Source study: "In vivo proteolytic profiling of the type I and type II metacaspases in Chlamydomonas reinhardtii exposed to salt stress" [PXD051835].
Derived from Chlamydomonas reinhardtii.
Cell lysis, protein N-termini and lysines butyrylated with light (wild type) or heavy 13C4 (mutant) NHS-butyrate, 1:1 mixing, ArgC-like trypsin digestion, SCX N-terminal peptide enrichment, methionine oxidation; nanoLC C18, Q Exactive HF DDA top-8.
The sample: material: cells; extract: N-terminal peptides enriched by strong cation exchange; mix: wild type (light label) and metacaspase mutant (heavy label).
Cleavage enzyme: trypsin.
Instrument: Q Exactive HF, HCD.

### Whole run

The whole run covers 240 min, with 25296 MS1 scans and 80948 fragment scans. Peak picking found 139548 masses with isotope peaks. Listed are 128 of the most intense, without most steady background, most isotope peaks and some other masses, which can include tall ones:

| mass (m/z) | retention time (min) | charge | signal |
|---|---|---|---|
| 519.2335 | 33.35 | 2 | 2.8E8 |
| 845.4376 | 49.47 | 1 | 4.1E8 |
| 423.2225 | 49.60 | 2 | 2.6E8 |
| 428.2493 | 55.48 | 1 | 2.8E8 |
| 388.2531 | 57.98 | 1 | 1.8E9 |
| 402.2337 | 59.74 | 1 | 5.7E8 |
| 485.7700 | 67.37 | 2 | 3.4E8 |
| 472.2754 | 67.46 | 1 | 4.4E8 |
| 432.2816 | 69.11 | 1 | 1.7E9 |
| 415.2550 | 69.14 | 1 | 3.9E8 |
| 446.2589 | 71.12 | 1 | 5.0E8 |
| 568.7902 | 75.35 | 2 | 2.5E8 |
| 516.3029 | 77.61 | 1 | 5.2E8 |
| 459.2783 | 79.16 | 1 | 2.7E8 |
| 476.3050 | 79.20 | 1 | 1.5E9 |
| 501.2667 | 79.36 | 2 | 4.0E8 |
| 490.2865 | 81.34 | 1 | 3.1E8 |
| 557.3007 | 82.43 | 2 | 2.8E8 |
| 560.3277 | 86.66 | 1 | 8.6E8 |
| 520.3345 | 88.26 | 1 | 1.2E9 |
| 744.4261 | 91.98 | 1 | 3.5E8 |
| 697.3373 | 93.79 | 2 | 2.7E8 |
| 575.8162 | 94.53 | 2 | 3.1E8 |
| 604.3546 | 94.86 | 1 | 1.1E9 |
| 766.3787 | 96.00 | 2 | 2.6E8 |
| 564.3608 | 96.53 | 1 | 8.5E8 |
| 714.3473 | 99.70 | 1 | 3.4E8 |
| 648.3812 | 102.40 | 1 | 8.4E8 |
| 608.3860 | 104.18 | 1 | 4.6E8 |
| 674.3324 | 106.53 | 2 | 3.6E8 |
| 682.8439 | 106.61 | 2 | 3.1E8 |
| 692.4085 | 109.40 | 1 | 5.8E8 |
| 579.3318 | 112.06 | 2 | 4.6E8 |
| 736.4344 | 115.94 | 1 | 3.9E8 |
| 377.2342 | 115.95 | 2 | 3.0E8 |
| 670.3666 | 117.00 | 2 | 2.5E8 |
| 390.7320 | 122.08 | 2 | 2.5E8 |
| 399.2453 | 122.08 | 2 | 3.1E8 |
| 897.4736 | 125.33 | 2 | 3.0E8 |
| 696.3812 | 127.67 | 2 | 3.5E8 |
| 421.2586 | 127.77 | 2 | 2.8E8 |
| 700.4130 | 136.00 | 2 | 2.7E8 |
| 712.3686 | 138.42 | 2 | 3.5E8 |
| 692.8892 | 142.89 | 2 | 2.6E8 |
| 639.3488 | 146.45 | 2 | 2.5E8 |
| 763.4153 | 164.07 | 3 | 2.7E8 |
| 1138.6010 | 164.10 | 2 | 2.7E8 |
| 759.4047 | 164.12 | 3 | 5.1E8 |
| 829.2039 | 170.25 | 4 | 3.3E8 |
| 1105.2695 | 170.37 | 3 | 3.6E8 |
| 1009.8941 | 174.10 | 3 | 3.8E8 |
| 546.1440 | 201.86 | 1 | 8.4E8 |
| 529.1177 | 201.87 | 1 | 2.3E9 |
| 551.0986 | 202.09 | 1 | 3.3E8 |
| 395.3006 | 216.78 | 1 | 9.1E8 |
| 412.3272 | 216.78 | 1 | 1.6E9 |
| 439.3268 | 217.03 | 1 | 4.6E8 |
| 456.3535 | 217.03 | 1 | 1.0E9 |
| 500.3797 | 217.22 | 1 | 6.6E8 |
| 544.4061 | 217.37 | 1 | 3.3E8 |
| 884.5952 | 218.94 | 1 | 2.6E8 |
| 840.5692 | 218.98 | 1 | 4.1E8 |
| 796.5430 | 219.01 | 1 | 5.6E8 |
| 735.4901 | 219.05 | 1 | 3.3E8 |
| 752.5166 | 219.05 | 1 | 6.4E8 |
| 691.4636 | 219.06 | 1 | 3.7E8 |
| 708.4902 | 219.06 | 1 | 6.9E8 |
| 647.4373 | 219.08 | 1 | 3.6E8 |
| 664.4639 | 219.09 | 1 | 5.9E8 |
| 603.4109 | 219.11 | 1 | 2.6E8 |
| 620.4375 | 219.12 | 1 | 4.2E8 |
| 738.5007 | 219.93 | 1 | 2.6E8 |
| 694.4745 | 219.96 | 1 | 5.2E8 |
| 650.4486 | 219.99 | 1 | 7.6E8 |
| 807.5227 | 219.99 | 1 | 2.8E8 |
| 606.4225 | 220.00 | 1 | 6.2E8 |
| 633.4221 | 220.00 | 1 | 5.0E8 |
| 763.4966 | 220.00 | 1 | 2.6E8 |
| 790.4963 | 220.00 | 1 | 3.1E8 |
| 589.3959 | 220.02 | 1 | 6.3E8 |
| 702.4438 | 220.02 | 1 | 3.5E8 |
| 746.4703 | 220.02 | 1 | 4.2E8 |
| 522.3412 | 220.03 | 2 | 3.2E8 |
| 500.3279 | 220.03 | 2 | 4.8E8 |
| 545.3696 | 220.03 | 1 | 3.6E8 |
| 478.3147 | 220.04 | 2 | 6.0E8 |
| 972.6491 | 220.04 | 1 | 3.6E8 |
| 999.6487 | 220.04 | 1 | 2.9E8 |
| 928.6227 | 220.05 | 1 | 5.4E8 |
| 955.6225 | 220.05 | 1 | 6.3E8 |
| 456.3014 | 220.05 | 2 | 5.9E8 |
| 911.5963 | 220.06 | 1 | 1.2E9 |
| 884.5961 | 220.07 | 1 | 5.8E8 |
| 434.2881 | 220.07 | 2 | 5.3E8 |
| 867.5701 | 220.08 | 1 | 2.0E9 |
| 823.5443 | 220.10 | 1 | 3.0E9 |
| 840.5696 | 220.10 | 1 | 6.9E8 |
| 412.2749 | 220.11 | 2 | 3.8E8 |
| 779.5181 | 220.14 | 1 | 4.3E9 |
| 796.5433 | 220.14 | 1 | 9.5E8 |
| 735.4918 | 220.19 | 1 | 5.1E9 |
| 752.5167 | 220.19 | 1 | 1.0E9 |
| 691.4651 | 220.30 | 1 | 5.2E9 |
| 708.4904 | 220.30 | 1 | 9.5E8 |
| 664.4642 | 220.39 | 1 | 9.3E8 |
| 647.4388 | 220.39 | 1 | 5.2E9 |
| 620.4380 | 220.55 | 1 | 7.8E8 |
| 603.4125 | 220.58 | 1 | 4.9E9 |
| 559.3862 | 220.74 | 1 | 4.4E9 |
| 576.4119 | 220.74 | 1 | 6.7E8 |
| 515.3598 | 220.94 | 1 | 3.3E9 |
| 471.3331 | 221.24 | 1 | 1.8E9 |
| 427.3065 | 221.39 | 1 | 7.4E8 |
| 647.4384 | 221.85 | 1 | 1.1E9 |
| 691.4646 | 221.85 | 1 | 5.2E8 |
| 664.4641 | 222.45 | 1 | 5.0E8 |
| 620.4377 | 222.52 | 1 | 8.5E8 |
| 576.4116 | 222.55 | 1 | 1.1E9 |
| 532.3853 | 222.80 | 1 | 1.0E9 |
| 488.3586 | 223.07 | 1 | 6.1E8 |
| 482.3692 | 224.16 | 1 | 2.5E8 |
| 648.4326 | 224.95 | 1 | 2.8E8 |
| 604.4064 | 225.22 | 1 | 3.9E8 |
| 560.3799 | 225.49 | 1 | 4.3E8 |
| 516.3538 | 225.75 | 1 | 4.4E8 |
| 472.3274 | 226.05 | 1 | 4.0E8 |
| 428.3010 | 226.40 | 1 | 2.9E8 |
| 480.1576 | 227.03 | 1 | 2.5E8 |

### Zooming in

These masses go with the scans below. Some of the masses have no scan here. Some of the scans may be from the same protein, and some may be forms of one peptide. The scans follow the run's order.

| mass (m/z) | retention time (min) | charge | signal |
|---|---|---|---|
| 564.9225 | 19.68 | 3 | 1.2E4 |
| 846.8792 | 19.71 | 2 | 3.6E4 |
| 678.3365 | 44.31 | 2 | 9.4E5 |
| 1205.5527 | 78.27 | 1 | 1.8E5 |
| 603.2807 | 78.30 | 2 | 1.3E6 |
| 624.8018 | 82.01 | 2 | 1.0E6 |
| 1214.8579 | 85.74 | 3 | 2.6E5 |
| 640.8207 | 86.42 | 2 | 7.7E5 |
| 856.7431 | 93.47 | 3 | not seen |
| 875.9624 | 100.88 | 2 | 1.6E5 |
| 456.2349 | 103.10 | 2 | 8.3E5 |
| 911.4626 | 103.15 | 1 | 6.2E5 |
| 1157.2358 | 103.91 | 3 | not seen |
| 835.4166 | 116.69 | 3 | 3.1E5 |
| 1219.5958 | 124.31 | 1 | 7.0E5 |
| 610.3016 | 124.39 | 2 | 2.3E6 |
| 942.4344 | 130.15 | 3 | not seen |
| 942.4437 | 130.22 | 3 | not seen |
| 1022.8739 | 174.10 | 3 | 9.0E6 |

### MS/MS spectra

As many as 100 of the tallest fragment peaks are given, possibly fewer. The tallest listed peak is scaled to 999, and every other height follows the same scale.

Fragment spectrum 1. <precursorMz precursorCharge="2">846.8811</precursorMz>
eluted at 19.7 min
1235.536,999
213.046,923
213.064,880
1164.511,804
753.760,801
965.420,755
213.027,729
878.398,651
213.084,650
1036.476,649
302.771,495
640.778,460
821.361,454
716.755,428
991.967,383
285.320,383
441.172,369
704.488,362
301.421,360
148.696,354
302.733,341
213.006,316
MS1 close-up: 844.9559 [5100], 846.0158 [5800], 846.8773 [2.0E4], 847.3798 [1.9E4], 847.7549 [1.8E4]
Candidate: NASNAAGAASGSSSGAQER
Estimated confidence: fairly high
Source protein: JmjC domain-containing protein (CHLRE_03g175750v5, A0A2K3DXE4)
Explained peaks:
441.172: b(5)-NH3
821.361: y(8)
878.398: y(9)
965.420: y(10)
1036.476: y(11)
1164.511: y(13)
1235.536: y(14)

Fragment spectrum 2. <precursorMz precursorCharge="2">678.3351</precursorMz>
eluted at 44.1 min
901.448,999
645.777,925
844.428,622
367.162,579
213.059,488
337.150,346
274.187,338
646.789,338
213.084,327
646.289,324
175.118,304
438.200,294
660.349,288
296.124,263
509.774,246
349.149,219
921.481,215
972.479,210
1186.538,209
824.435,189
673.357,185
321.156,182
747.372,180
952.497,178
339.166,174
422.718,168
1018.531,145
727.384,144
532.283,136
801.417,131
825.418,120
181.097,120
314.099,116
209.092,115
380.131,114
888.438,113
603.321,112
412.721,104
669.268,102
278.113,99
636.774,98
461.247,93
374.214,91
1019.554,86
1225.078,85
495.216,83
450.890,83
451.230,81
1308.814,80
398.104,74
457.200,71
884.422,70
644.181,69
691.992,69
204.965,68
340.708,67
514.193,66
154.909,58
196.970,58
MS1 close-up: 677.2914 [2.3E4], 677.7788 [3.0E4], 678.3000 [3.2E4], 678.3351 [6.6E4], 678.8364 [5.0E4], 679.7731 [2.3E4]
Candidate: QPSAAGPSGASAGAAR
Estimated confidence: high
Source protein: Uncharacterized protein (CHLRE_05g248000v5, A0A2K3DS37)
Explained peaks:
175.118: y(1)
209.092: b(2)-NH3
296.124: b(3)-NH3
367.162: b(4)-NH3
374.214: y(4)
422.718: y(10) 2+
438.200: b(5)-NH3
451.230: y(11) 2+
495.216: b(6)-NH3
532.283: y(6)
603.321: y(7)
660.349: y(8)
747.372: y(9)
844.428: y(10)
884.422: y(11)-NH3
901.448: y(11)
972.479: y(12)

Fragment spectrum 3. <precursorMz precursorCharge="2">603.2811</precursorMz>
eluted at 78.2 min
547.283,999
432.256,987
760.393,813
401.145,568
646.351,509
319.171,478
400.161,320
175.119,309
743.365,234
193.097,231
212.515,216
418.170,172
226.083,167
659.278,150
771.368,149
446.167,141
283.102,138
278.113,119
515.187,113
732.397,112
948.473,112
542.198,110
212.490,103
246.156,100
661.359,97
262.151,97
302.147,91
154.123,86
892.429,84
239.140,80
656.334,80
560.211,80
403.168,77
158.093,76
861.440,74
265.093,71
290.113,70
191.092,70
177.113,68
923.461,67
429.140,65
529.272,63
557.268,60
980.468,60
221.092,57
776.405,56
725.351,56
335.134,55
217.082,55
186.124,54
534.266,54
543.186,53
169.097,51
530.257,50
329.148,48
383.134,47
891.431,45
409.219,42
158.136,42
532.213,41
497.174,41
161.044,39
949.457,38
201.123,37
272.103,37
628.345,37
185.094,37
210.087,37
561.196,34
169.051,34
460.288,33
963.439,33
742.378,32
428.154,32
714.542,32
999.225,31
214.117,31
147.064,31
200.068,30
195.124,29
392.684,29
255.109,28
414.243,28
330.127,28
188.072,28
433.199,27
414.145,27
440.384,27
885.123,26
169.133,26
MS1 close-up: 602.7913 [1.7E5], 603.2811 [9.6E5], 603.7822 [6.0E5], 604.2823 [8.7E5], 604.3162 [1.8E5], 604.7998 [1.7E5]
Candidate: [Gln->pyro-Glu]-QNGYNVDLGSR
Estimated confidence: high
Source protein: Uncharacterized protein (CHLRE_09g386550v5, A8J1B8)
Explained peaks:
158.093: y(1)-NH3
175.119: y(1)
186.124: internal NV-CO
193.097: internal GY-CO
214.117: internal NV
221.092: internal GY
226.083: b(2)
255.109: a(3)
262.151: y(2)
265.093: b(3)-H2O
278.113: internal YN
283.102: b(3)
302.147: y(3)-NH3
319.171: y(3)
329.148: internal NVD
335.134: internal NGY
414.243: y(4)-H2O
418.170: a(4)
428.154: b(4)-H2O
429.140: b(4)-NH3
432.256: y(4)
446.167: b(4)
529.272: y(5)-H2O
530.257: y(5)-NH3
532.213: a(5)
542.198: b(5)-H2O
543.186: b(5)-NH3
547.283: y(5)
560.211: b(5)
628.345: y(6)-H2O
646.351: y(6)
659.278: b(6)
742.378: y(7)-H2O
743.365: y(7)-NH3
760.393: y(7)
923.461: y(8)

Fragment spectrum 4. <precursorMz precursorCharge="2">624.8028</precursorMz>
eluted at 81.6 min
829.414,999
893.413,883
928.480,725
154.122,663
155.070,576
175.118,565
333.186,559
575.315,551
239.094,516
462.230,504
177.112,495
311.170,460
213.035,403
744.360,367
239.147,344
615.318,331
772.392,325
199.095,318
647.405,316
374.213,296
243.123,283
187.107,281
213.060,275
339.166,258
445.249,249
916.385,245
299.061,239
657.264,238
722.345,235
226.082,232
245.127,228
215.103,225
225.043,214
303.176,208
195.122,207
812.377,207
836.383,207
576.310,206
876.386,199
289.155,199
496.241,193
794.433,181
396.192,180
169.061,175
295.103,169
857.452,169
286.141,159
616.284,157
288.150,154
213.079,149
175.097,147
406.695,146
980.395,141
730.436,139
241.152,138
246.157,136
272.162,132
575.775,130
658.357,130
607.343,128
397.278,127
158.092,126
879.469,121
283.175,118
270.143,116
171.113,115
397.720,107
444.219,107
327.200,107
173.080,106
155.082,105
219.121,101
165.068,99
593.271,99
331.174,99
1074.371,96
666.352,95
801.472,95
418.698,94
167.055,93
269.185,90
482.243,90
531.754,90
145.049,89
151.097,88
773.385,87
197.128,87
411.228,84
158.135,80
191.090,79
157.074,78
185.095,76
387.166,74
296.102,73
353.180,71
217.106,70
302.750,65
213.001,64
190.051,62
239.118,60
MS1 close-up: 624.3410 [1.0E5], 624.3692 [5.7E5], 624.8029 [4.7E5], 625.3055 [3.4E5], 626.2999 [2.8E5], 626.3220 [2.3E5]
Candidate: ANGLGNM[Oxidation]LESAR
Estimated confidence: high
Source protein: Quinolinate synthase, chloroplastic (CHLRE_06g251450v5, A0A2K3DLZ0)
Explained peaks:
158.092: a(2)
169.061: b(2)-NH3
175.118: y(1)
226.082: b(3)-NH3
246.157: y(2)
333.186: y(3)
339.166: b(4)-NH3
396.192: b(5)-NH3
418.698: y(7) 2+
444.219: y(4)-H2O
462.230: y(4)
575.315: y(5)
616.284: precursor-NH3 2+
657.264: b(7)-NH3
722.345: y(6)
772.392: y(7)-CH4SO
829.414: y(8)-CH4SO
836.383: y(7)
876.386: y(8)-NH3
893.413: y(8)

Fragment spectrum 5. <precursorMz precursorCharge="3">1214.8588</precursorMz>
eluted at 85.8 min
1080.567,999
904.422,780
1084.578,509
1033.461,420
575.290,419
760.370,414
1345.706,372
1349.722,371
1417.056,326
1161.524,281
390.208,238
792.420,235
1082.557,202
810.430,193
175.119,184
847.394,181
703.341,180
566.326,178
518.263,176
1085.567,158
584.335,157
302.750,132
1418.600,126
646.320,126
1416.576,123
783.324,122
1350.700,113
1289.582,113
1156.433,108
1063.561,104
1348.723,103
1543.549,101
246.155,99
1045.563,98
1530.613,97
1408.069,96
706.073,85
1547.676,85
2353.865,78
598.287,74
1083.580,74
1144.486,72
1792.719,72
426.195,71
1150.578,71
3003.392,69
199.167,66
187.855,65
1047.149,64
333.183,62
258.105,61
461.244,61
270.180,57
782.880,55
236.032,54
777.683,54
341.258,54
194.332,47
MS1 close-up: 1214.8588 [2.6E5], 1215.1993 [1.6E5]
Candidate: LVGVGGTPEPGVGDQGGDEEDEEEQQEGSGGAGGAGSAR picked at isotope +1
Estimated confidence: fairly high
Close rivals: LVGVGGTPEPGVGDQ[Deamidated]GGDEEDEEEQQEGSGGAGGAGSAR, very low
A deamidated peptide is hard to tell from a heavier isotope of the unmodified one.
Source protein: Uncharacterized protein (CHLRE_07g357450v5, A0A2K3DLS5)
Explained peaks for the first candidate:
175.119: y(1)
246.155: y(2)
258.105: internal EQ
270.180: b(3)
333.183: y(3)
390.208: y(4)
426.195: internal PGVGD
461.244: y(5)
518.263: y(6)
566.326: b(7)-H2O
575.290: y(7)
584.335: b(7)
646.320: y(8)
703.341: y(9)
760.370: y(10)
792.420: b(9)-H2O
810.430: b(9)
847.394: y(11)
904.422: y(12)
1033.461: y(13)
1045.563: b(12)-H2O
1063.561: b(12)
1144.486: y(14)-NH3
1161.524: y(14)
1289.582: y(15)
1408.069: y(30)-NH3 2+
1416.576: y(30) 2+
1418.600: y(16)
1530.613: y(17)-NH3
1547.676: y(17)

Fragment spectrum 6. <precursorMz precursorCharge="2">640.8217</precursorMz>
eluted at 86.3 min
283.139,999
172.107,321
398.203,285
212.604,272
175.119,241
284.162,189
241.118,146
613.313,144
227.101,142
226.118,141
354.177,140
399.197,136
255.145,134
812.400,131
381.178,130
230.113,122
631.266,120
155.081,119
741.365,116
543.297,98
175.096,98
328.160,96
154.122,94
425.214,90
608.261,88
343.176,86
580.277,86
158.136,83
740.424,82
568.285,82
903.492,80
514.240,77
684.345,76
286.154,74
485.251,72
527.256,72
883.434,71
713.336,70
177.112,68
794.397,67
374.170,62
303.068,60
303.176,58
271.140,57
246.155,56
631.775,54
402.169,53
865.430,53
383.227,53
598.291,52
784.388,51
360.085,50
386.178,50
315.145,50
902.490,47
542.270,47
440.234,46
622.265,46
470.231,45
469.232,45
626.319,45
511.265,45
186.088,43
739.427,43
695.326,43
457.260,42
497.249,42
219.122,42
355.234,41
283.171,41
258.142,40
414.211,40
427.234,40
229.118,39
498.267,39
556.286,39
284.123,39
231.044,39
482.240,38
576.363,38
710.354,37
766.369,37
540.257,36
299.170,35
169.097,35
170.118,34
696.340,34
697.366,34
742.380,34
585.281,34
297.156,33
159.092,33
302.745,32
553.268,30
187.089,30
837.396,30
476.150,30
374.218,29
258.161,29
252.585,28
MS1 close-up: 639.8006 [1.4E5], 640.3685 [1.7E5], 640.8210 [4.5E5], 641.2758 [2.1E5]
Candidate: VWGAAGAAGAAPGQP
Estimated confidence: high
Source protein: thiamine diphosphokinase (CHLRE_01g040050v5, A0A2K3E7B3)
Explained peaks:
159.092: W immonium
226.118: y(2)-H2O
227.101: y(2)-NH3
258.161: a(2)
271.140: internal AAGA
283.139: y(3)-H2O
284.123: y(3)-NH3
286.154: b(2)
297.156: internal GAAP
315.145: internal WGA
343.176: b(3)
354.177: internal APGQ
381.178: y(4)-NH3
386.178: internal WGAA
398.203: y(4)
414.211: b(4)
469.232: y(5)
485.251: b(5)
542.270: b(6)
580.277: y(7)-NH3
613.313: b(7)
684.345: b(8)
741.365: b(9)
794.397: b(10)-H2O
812.400: b(10)
865.430: b(11)-H2O
883.434: b(11)

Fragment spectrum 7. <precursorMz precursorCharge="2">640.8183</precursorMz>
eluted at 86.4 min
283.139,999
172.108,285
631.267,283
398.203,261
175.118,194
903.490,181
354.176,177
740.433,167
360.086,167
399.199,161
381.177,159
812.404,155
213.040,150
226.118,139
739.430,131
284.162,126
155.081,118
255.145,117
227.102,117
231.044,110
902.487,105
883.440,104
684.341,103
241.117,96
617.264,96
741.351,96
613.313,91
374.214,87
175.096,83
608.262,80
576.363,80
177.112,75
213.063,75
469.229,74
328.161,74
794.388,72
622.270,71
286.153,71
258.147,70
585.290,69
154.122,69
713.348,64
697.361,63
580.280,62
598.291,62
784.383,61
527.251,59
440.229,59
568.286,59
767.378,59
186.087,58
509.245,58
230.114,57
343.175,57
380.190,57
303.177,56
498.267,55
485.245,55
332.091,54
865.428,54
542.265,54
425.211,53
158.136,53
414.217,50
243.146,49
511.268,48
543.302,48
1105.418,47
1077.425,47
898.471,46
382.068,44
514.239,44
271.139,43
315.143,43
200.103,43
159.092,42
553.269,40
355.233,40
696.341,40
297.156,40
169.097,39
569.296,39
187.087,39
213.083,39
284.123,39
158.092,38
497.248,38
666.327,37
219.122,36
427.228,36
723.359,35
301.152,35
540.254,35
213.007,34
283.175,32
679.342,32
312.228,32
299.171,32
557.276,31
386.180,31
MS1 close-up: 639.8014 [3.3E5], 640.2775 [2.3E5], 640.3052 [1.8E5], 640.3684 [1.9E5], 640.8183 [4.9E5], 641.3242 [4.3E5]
Same precursor as scan 6 and at about the same time. Recurring here: that scan's b(4), b(5), b(6), b(7), b(8), b(10), b(11) and y(4).
Candidate: VWGAAGAAGAAPGQP
Estimated confidence: high
Source protein: thiamine diphosphokinase (CHLRE_01g040050v5, A0A2K3E7B3)
Explained peaks:
159.092: W immonium
226.118: y(2)-H2O
227.102: y(2)-NH3
283.139: y(3)-H2O
284.123: y(3)-NH3
286.153: b(2)
301.152: y(3)
343.175: b(3)
380.190: y(4)-H2O
381.177: y(4)-NH3
398.203: y(4)
414.217: b(4)
485.245: b(5)
542.265: b(6)
580.280: y(7)-NH3
613.313: b(7)
666.327: b(8)-H2O
684.341: b(8)
723.359: b(9)-H2O
794.388: b(10)-H2O
812.404: b(10)
865.428: b(11)-H2O
883.440: b(11)

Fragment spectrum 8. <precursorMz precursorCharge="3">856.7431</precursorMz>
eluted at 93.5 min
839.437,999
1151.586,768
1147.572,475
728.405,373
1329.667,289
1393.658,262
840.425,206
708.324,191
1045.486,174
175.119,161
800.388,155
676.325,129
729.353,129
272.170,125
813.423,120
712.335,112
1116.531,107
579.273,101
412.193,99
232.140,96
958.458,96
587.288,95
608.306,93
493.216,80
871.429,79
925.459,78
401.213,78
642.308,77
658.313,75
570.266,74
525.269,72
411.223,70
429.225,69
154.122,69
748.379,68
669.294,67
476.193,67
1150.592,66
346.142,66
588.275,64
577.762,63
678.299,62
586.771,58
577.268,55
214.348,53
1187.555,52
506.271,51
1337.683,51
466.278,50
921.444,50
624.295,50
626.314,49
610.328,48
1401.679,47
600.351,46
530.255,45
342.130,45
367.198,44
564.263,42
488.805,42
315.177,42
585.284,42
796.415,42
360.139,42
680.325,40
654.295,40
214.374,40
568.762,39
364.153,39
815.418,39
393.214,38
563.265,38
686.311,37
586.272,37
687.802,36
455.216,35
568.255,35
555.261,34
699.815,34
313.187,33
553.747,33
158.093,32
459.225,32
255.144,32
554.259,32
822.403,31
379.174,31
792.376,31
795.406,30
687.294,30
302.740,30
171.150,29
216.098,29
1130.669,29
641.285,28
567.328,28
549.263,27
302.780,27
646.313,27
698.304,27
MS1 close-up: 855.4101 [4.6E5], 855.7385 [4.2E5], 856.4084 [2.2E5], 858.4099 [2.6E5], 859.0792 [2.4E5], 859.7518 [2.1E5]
Candidate: GDAPTTVALSGGEGPAAASSAAAQEPER
Estimated confidence: fairly high
Source protein: JmjC domain-containing protein (CHLRE_03g175750v5, A0A2K3DXE4)
Explained peaks:
158.093: y(1)-NH3
175.119: y(1)
216.098: a(3)
401.213: y(3)
530.255: y(4)
585.284: y(12)-H2O 2+
624.295: b(7)-H2O
641.285: y(5)-NH3
642.308: b(7)
658.313: y(5)
712.335: y(6)-NH3
729.353: y(6)
800.388: y(7)
871.429: y(8)
958.458: y(9)
1045.486: y(10)
1116.531: y(11)
1187.555: y(12)

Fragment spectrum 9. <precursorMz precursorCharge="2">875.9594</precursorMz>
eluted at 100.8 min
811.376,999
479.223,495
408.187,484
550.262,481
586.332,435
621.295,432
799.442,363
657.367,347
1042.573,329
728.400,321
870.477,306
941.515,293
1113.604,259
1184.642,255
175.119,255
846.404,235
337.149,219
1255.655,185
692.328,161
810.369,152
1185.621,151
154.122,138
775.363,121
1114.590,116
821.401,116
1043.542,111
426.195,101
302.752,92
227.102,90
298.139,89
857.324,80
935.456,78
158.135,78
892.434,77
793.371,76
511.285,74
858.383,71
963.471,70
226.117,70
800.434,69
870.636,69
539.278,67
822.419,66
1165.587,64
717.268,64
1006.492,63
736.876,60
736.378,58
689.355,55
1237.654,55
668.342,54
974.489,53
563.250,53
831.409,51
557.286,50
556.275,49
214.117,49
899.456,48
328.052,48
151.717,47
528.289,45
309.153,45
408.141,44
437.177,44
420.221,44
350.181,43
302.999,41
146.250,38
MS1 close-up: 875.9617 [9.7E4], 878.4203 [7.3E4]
Candidate: QPQAAAAATAAAAAPAAATR
Estimated confidence: high
Source protein: Uncharacterized protein (CHLRE_07g316800v5, A0A2K3DIQ1)
Explained peaks:
175.119: y(1)
214.117: internal AAA
226.117: b(2)
337.149: b(3)-NH3
408.187: b(4)-NH3
479.223: b(5)-NH3
550.262: b(6)-NH3
586.332: y(6)
621.295: b(7)-NH3
657.367: y(7)
692.328: b(8)-NH3
728.400: y(8)
793.371: b(9)-NH3
799.442: y(9)
870.477: y(10)
935.456: b(11)-NH3
941.515: y(11)
1006.492: b(12)-NH3
1042.573: y(12)
1113.604: y(13)
1165.587: b(14)
1184.642: y(14)
1237.654: y(15)-H2O
1255.655: y(15)

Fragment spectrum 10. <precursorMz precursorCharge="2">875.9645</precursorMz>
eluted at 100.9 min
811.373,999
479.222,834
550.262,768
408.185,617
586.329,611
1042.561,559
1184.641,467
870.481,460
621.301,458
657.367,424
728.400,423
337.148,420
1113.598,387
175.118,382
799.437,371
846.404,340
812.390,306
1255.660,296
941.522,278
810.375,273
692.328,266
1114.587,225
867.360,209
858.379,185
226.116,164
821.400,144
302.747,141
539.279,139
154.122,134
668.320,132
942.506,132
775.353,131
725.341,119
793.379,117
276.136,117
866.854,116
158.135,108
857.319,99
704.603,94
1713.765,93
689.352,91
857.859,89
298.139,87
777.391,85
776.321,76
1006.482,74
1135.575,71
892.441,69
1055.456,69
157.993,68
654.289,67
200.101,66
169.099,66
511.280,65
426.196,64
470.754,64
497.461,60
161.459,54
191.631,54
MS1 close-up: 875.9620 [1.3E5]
Same precursor as scan 9 and at about the same time. Shared peaks include that scan's y(8), y(9), y(10), y(11), y(12), y(13), y(14) and y(15).
Candidate: QPQAAAAATAAAAAPAAATR
Estimated confidence: high
Source protein: Uncharacterized protein (CHLRE_07g316800v5, A0A2K3DIQ1)
Explained peaks:
175.118: y(1)
200.101: internal QA
226.116: b(2)
337.148: b(3)-NH3
408.185: b(4)-NH3
479.222: b(5)-NH3
550.262: b(6)-NH3
586.329: y(6)
621.301: b(7)-NH3
657.367: y(7)
692.328: b(8)-NH3
728.400: y(8)
793.379: b(9)-NH3
799.437: y(9)
870.481: y(10)
941.522: y(11)
1006.482: b(12)-NH3
1042.561: y(12)
1113.598: y(13)
1184.641: y(14)
1255.660: y(15)

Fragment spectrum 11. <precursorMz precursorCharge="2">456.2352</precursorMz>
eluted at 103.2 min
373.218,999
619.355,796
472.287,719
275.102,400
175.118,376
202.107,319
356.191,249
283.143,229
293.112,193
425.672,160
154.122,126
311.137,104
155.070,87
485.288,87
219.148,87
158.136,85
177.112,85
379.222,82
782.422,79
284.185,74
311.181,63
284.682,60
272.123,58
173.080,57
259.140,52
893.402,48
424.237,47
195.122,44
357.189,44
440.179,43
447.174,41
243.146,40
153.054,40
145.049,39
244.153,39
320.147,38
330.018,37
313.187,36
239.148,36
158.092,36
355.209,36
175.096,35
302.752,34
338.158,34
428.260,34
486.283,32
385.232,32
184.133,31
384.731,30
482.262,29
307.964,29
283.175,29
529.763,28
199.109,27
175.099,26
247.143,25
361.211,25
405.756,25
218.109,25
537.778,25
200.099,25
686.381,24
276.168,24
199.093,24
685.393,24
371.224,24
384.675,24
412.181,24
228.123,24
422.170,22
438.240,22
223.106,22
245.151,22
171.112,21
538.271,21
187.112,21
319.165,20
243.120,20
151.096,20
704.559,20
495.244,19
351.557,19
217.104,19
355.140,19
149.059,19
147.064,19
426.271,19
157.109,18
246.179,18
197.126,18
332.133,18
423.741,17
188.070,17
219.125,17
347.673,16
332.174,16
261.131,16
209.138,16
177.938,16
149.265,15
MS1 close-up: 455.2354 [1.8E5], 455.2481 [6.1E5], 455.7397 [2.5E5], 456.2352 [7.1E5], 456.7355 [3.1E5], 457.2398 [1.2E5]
Candidate: [Acetyl]-SYFVPTR
Estimated confidence: high
Source protein: CBS domain-containing protein (CHLRE_12g484350v5, A0A2K3D1M9)
Explained peaks:
157.109: y(1)-H2O
158.092: y(1)-NH3
171.112: internal PT-CO
175.118: y(1)
197.126: internal VP
199.109: internal PT
219.148: internal FV-CO
247.143: internal FV
259.140: y(2)-NH3
275.102: b(2)-H2O
276.168: y(2)
283.143: internal YF-CO
293.112: b(2)
311.137: internal YF
355.209: y(3)-H2O
356.191: y(3)-NH3
373.218: y(3)
412.181: a(3)
422.170: b(3)-H2O
440.179: b(3)
472.287: y(4)
619.355: y(5)
782.422: y(6)

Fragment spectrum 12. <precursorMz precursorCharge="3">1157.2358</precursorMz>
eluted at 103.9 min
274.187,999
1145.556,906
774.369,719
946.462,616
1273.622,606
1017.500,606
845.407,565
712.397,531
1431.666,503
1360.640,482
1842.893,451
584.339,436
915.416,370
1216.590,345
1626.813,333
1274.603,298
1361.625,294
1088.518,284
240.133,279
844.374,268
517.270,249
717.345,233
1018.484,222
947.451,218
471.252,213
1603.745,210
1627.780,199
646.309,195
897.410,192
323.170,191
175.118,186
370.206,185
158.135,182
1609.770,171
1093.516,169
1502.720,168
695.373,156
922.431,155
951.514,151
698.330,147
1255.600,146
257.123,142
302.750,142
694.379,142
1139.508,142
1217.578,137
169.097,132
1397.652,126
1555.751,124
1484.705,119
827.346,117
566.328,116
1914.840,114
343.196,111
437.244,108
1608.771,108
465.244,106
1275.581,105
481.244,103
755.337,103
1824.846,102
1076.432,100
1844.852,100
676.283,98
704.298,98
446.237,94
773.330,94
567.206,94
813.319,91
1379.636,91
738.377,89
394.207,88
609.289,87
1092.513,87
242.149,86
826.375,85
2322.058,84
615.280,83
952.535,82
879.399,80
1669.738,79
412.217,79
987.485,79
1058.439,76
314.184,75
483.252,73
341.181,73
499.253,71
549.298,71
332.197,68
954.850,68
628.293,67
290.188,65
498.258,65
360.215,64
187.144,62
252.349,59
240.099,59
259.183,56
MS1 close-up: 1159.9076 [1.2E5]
Candidate: TLQQLQPAAGSGSSSAAAPAATAASGAGAATAGAEAGDVR picked at isotope +1
Estimated confidence: high
Source protein: type I protein arginine methyltransferase (CHLRE_02g141626v5, A0A2K3E4A6)
Explained peaks:
169.097: internal PA
175.118: y(1)
187.144: a(2)
240.133: internal PAA
242.149: internal LQ
257.123: internal QQ
274.187: y(2)
341.181: internal PAAT
343.196: b(3)
370.206: internal LQQ
412.217: internal PAATA
446.237: y(4)
471.252: b(4)
483.252: internal PAATAA
499.253: y(5)-H2O
517.270: y(5)
566.328: b(5)-H2O
584.339: b(5)
628.293: y(6)-H2O
646.309: y(6)
694.379: b(6)-H2O
695.373: b(6)-NH3
712.397: b(6)
717.345: y(7)
774.369: y(8)
845.407: y(9)
946.462: y(10)
951.514: b(9)
1017.500: y(11)
1088.518: y(12)
1145.556: y(13)
1216.590: y(14)
1255.600: y(15)-H2O
1273.622: y(15)
1360.640: y(16)
1431.666: y(17)
1484.705: b(16)
1502.720: y(18)
1555.751: b(17)
1603.745: y(19)
1608.771: b(18)-H2O
1609.770: b(18)-NH3
1626.813: b(18)
1627.780: y(38) 2+
1842.893: y(22)

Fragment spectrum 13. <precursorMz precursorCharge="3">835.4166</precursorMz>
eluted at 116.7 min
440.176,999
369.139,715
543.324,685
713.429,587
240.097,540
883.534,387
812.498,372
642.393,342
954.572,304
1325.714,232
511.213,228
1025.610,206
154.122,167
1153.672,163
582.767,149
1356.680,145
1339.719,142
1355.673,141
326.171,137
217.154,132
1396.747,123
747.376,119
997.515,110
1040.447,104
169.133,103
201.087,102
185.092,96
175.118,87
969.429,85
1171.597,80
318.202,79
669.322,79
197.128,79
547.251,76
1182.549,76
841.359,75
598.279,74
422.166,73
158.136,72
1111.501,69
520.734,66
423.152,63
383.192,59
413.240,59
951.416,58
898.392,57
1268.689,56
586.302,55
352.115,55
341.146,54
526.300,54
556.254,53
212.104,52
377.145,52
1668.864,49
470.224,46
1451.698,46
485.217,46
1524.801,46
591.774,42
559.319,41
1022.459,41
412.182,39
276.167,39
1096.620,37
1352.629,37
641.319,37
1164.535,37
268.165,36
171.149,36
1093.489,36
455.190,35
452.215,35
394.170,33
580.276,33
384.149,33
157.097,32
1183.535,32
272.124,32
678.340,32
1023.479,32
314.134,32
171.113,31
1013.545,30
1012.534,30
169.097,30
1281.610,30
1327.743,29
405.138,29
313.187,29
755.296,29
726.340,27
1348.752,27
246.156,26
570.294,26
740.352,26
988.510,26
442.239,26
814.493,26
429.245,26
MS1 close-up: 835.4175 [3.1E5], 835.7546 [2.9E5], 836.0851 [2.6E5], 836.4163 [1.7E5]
Candidate: [Gln->pyro-Glu]-QQEAAPVEGSGAAGDGAAAAVAVPAVTR
Estimated confidence: high
Source protein: Uncharacterized protein (CHLRE_10g432750v5, A0A2K3D9Z6)
Explained peaks:
169.097: internal AP
169.133: internal PV-CO
171.113: internal AV
175.118: y(1)
197.128: internal PV
201.087: internal EA
212.104: a(2)
240.097: b(2)
268.165: internal APV
272.124: internal EAA
276.167: y(2)
313.187: y(6)-NH3 2+
326.171: internal PVE
341.146: a(3)
352.115: b(3)-NH3
369.139: b(3)
383.192: internal PVEG
412.182: a(4)
422.166: b(4)-H2O
423.152: b(4)-NH3
429.245: y(4)-NH3
440.176: b(4)
470.224: internal PVEGS
511.213: b(5)
526.300: y(5)-NH3
543.324: y(5)
642.393: y(6)
713.429: y(7)
812.498: y(8)
883.534: y(9)
954.572: y(10)
988.510: y(23)-H2O 2+
997.515: y(23) 2+
1025.610: y(11)
1153.672: y(13)
1268.689: y(14)
1325.714: y(15)
1396.747: y(16)
1524.801: y(18)
1668.864: y(20)

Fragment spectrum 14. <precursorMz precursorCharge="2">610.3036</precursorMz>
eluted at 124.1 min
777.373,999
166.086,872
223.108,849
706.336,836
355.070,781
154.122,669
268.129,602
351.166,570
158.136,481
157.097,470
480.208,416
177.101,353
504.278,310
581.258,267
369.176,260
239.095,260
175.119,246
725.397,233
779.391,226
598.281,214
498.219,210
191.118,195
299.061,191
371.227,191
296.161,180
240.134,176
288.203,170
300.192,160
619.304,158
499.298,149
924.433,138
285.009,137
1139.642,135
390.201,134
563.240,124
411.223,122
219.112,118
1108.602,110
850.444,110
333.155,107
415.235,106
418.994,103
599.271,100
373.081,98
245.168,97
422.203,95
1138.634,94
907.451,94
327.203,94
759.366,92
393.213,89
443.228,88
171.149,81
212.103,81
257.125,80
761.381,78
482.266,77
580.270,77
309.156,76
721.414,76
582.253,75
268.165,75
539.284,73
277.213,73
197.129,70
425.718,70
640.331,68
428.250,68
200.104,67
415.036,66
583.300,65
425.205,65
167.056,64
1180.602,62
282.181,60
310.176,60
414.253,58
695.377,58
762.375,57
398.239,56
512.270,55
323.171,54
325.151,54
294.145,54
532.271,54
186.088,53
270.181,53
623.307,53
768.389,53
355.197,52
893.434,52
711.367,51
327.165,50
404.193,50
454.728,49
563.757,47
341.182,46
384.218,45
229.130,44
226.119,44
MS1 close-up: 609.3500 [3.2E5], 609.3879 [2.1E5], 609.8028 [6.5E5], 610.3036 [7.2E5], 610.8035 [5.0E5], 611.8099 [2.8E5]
Candidate: [Gln->pyro-Glu]-QIAFASDSELR
Estimated confidence: high
Source protein: MoxR domain-containing protein (CHLRE_15g644051v5, A0A2K3CWY8)
Explained peaks:
175.119: y(1)
197.129: a(2)
268.165: a(3)
288.203: y(2)
296.161: b(3)
415.235: a(4)
443.228: b(4)
504.278: y(4)
619.304: y(5)
706.336: y(6)
759.366: y(7)-H2O
777.373: y(7)
924.433: y(8)

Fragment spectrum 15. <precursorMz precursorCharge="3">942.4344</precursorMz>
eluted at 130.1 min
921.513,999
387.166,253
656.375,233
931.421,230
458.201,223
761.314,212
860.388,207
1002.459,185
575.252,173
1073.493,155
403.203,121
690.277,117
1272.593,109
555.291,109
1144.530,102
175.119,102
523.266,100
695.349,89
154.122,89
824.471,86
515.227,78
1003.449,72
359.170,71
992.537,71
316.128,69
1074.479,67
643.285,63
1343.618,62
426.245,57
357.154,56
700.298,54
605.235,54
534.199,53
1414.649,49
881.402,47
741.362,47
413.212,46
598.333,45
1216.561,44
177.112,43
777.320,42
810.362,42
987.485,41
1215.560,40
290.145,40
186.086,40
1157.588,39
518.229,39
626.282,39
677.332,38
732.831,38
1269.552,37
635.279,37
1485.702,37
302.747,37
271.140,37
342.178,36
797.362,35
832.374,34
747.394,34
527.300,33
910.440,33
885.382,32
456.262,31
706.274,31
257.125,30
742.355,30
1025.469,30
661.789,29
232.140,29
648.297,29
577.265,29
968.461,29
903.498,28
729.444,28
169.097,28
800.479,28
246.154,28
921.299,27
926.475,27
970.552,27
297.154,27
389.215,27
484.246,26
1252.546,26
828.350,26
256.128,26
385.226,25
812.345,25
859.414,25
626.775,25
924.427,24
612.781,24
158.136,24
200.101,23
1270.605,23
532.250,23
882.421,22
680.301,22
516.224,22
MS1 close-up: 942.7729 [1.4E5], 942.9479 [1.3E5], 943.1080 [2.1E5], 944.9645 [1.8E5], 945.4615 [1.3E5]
Candidate: [Gln->pyro-Glu]-QFGAAGQGQGQGQAAAAAGAAAAAVADGDGNGR
Estimated confidence: high
Source protein: Derlin (CHLRE_15g636400v5, A0A2K3CWI3)
Explained peaks:
175.119: y(1)
186.086: internal GQ
200.101: internal QA
232.140: y(2)
257.125: internal AGQ
271.140: internal QAA
316.128: b(3)
342.178: internal QAAA
359.170: a(4)
387.166: b(4)
403.203: y(4)
458.201: b(5)
515.227: b(6)
518.229: y(5)
575.252: y(6)
643.285: b(7)
690.277: y(7)
700.298: b(8)
761.314: y(8)
828.350: b(9)
860.388: y(9)
885.382: b(10)
931.421: y(10)
1002.459: y(11)
1073.493: y(12)
1144.530: y(13)
1215.560: y(14)
1216.561: y(14) iso1
1252.546: b(14)-NH3
1269.552: b(14)
1272.593: y(15)
1343.618: y(16)
1414.649: y(17)
1485.702: y(18)

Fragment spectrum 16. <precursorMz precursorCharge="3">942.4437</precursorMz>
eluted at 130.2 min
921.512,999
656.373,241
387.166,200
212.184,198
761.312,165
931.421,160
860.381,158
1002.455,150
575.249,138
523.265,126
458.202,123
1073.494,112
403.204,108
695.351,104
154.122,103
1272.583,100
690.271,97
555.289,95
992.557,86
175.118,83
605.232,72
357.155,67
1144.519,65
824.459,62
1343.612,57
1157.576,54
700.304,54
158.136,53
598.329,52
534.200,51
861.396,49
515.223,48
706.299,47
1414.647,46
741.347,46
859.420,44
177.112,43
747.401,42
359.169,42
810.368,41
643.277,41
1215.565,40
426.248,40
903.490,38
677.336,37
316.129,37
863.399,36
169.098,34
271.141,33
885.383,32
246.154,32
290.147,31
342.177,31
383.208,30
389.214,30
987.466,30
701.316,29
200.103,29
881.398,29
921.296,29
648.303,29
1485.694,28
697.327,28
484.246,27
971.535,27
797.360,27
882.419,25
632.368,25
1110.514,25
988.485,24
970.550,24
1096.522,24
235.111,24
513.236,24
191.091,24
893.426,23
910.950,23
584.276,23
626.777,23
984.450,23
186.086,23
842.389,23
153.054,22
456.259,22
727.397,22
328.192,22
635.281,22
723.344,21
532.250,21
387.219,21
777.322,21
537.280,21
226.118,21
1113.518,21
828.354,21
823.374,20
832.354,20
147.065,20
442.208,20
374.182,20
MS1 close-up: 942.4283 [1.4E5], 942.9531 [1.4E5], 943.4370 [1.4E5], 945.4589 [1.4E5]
The same precursor as scan 15 and at about the same time. Recurring here: that scan's y(11), y(12), y(13), y(14), y(15), y(16), y(17) and y(18).
Candidate: [Gln->pyro-Glu]-QFGAAGQGQGQGQAAAAAGAAAAAVADGDGNGR
Estimated confidence: high
Source protein: Derlin (CHLRE_15g636400v5, A0A2K3CWI3)
Explained peaks:
175.118: y(1)
200.103: internal GAA
271.141: internal QAA
316.129: b(3)
342.177: internal QAAA
359.169: a(4)
387.166: b(4)
403.204: y(4)
458.202: b(5)
515.223: b(6)
575.249: y(6)
643.277: b(7)
690.271: y(7)
700.304: b(8)
761.312: y(8)
828.354: b(9)
860.381: y(9)
885.383: b(10)
931.421: y(10)
984.450: y(11)-H2O
1002.455: y(11)
1073.494: y(12)
1144.519: y(13)
1215.565: y(14)
1272.583: y(15)
1343.612: y(16)
1414.647: y(17)
1485.694: y(18)

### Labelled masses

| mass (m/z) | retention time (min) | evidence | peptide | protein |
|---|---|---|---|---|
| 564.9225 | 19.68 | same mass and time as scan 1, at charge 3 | NASNAAGAASGSSSGAQER | JmjC domain-containing protein (A0A2K3DXE4) |
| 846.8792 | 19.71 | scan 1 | NASNAAGAASGSSSGAQER | JmjC domain-containing protein (A0A2K3DXE4) |
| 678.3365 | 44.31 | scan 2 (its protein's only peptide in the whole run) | QPSAAGPSGASAGAAR | Uncharacterized protein (A0A2K3DS37) (rests on one peptide) |
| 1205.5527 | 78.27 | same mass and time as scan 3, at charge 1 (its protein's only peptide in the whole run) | [Gln->pyro-Glu]-QNGYNVDLGSR | Uncharacterized protein (A8J1B8) (rests on one peptide) |
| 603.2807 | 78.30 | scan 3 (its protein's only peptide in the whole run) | [Gln->pyro-Glu]-QNGYNVDLGSR | Uncharacterized protein (A8J1B8) (rests on one peptide) |
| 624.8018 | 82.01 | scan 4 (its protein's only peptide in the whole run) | ANGLGNM[Oxidation]LESAR | Quinolinate synthase, chloroplastic (A0A2K3DLZ0) (rests on one peptide) |
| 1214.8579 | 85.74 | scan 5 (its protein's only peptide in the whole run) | LVGVGGTPEPGVGDQGGDEEDEEEQQEGSGGAGGAGSAR picked at isotope +1 | Uncharacterized protein (A0A2K3DLS5) (rests on one peptide) |
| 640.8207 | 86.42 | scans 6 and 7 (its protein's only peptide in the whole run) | VWGAAGAAGAAPGQP | thiamine diphosphokinase (A0A2K3E7B3) (rests on one peptide) |
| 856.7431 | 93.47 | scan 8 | GDAPTTVALSGGEGPAAASSAAAQEPER | JmjC domain-containing protein (A0A2K3DXE4) |
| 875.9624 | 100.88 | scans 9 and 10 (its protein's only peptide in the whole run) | QPQAAAAATAAAAAPAAATR | Uncharacterized protein (A0A2K3DIQ1) (rests on one peptide) |
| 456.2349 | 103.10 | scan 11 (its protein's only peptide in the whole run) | [Acetyl]-SYFVPTR | CBS domain-containing protein (A0A2K3D1M9) (rests on one peptide) |
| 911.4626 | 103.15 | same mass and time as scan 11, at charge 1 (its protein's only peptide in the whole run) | [Acetyl]-SYFVPTR | CBS domain-containing protein (A0A2K3D1M9) (rests on one peptide) |
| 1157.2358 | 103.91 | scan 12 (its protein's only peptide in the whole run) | TLQQLQPAAGSGSSSAAAPAATAASGAGAATAGAEAGDVR picked at isotope +1 | type I protein arginine methyltransferase (A0A2K3E4A6) (rests on one peptide) |
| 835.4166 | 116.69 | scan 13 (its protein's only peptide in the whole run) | [Gln->pyro-Glu]-QQEAAPVEGSGAAGDGAAAAVAVPAVTR | Uncharacterized protein (A0A2K3D9Z6) (rests on one peptide) |
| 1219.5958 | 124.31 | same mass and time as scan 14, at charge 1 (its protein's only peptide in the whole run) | [Gln->pyro-Glu]-QIAFASDSELR | MoxR domain-containing protein (A0A2K3CWY8) (rests on one peptide) |
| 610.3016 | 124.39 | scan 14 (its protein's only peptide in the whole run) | [Gln->pyro-Glu]-QIAFASDSELR | MoxR domain-containing protein (A0A2K3CWY8) (rests on one peptide) |
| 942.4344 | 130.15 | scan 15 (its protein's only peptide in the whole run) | [Gln->pyro-Glu]-QFGAAGQGQGQGQAAAAAGAAAAAVADGDGNGR | Derlin (A0A2K3CWI3) (rests on one peptide) |
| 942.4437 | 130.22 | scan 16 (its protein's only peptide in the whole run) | [Gln->pyro-Glu]-QFGAAGQGQGQGQAAAAAGAAAAAVADGDGNGR | Derlin (A0A2K3CWI3) (rests on one peptide) |
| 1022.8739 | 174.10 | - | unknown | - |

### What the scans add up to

- Scans 1 and 8: 2 peptides of JmjC domain-containing protein (CHLRE_03g175750v5, A0A2K3DXE4). These scans cover residues 54-100 of its 503 residues.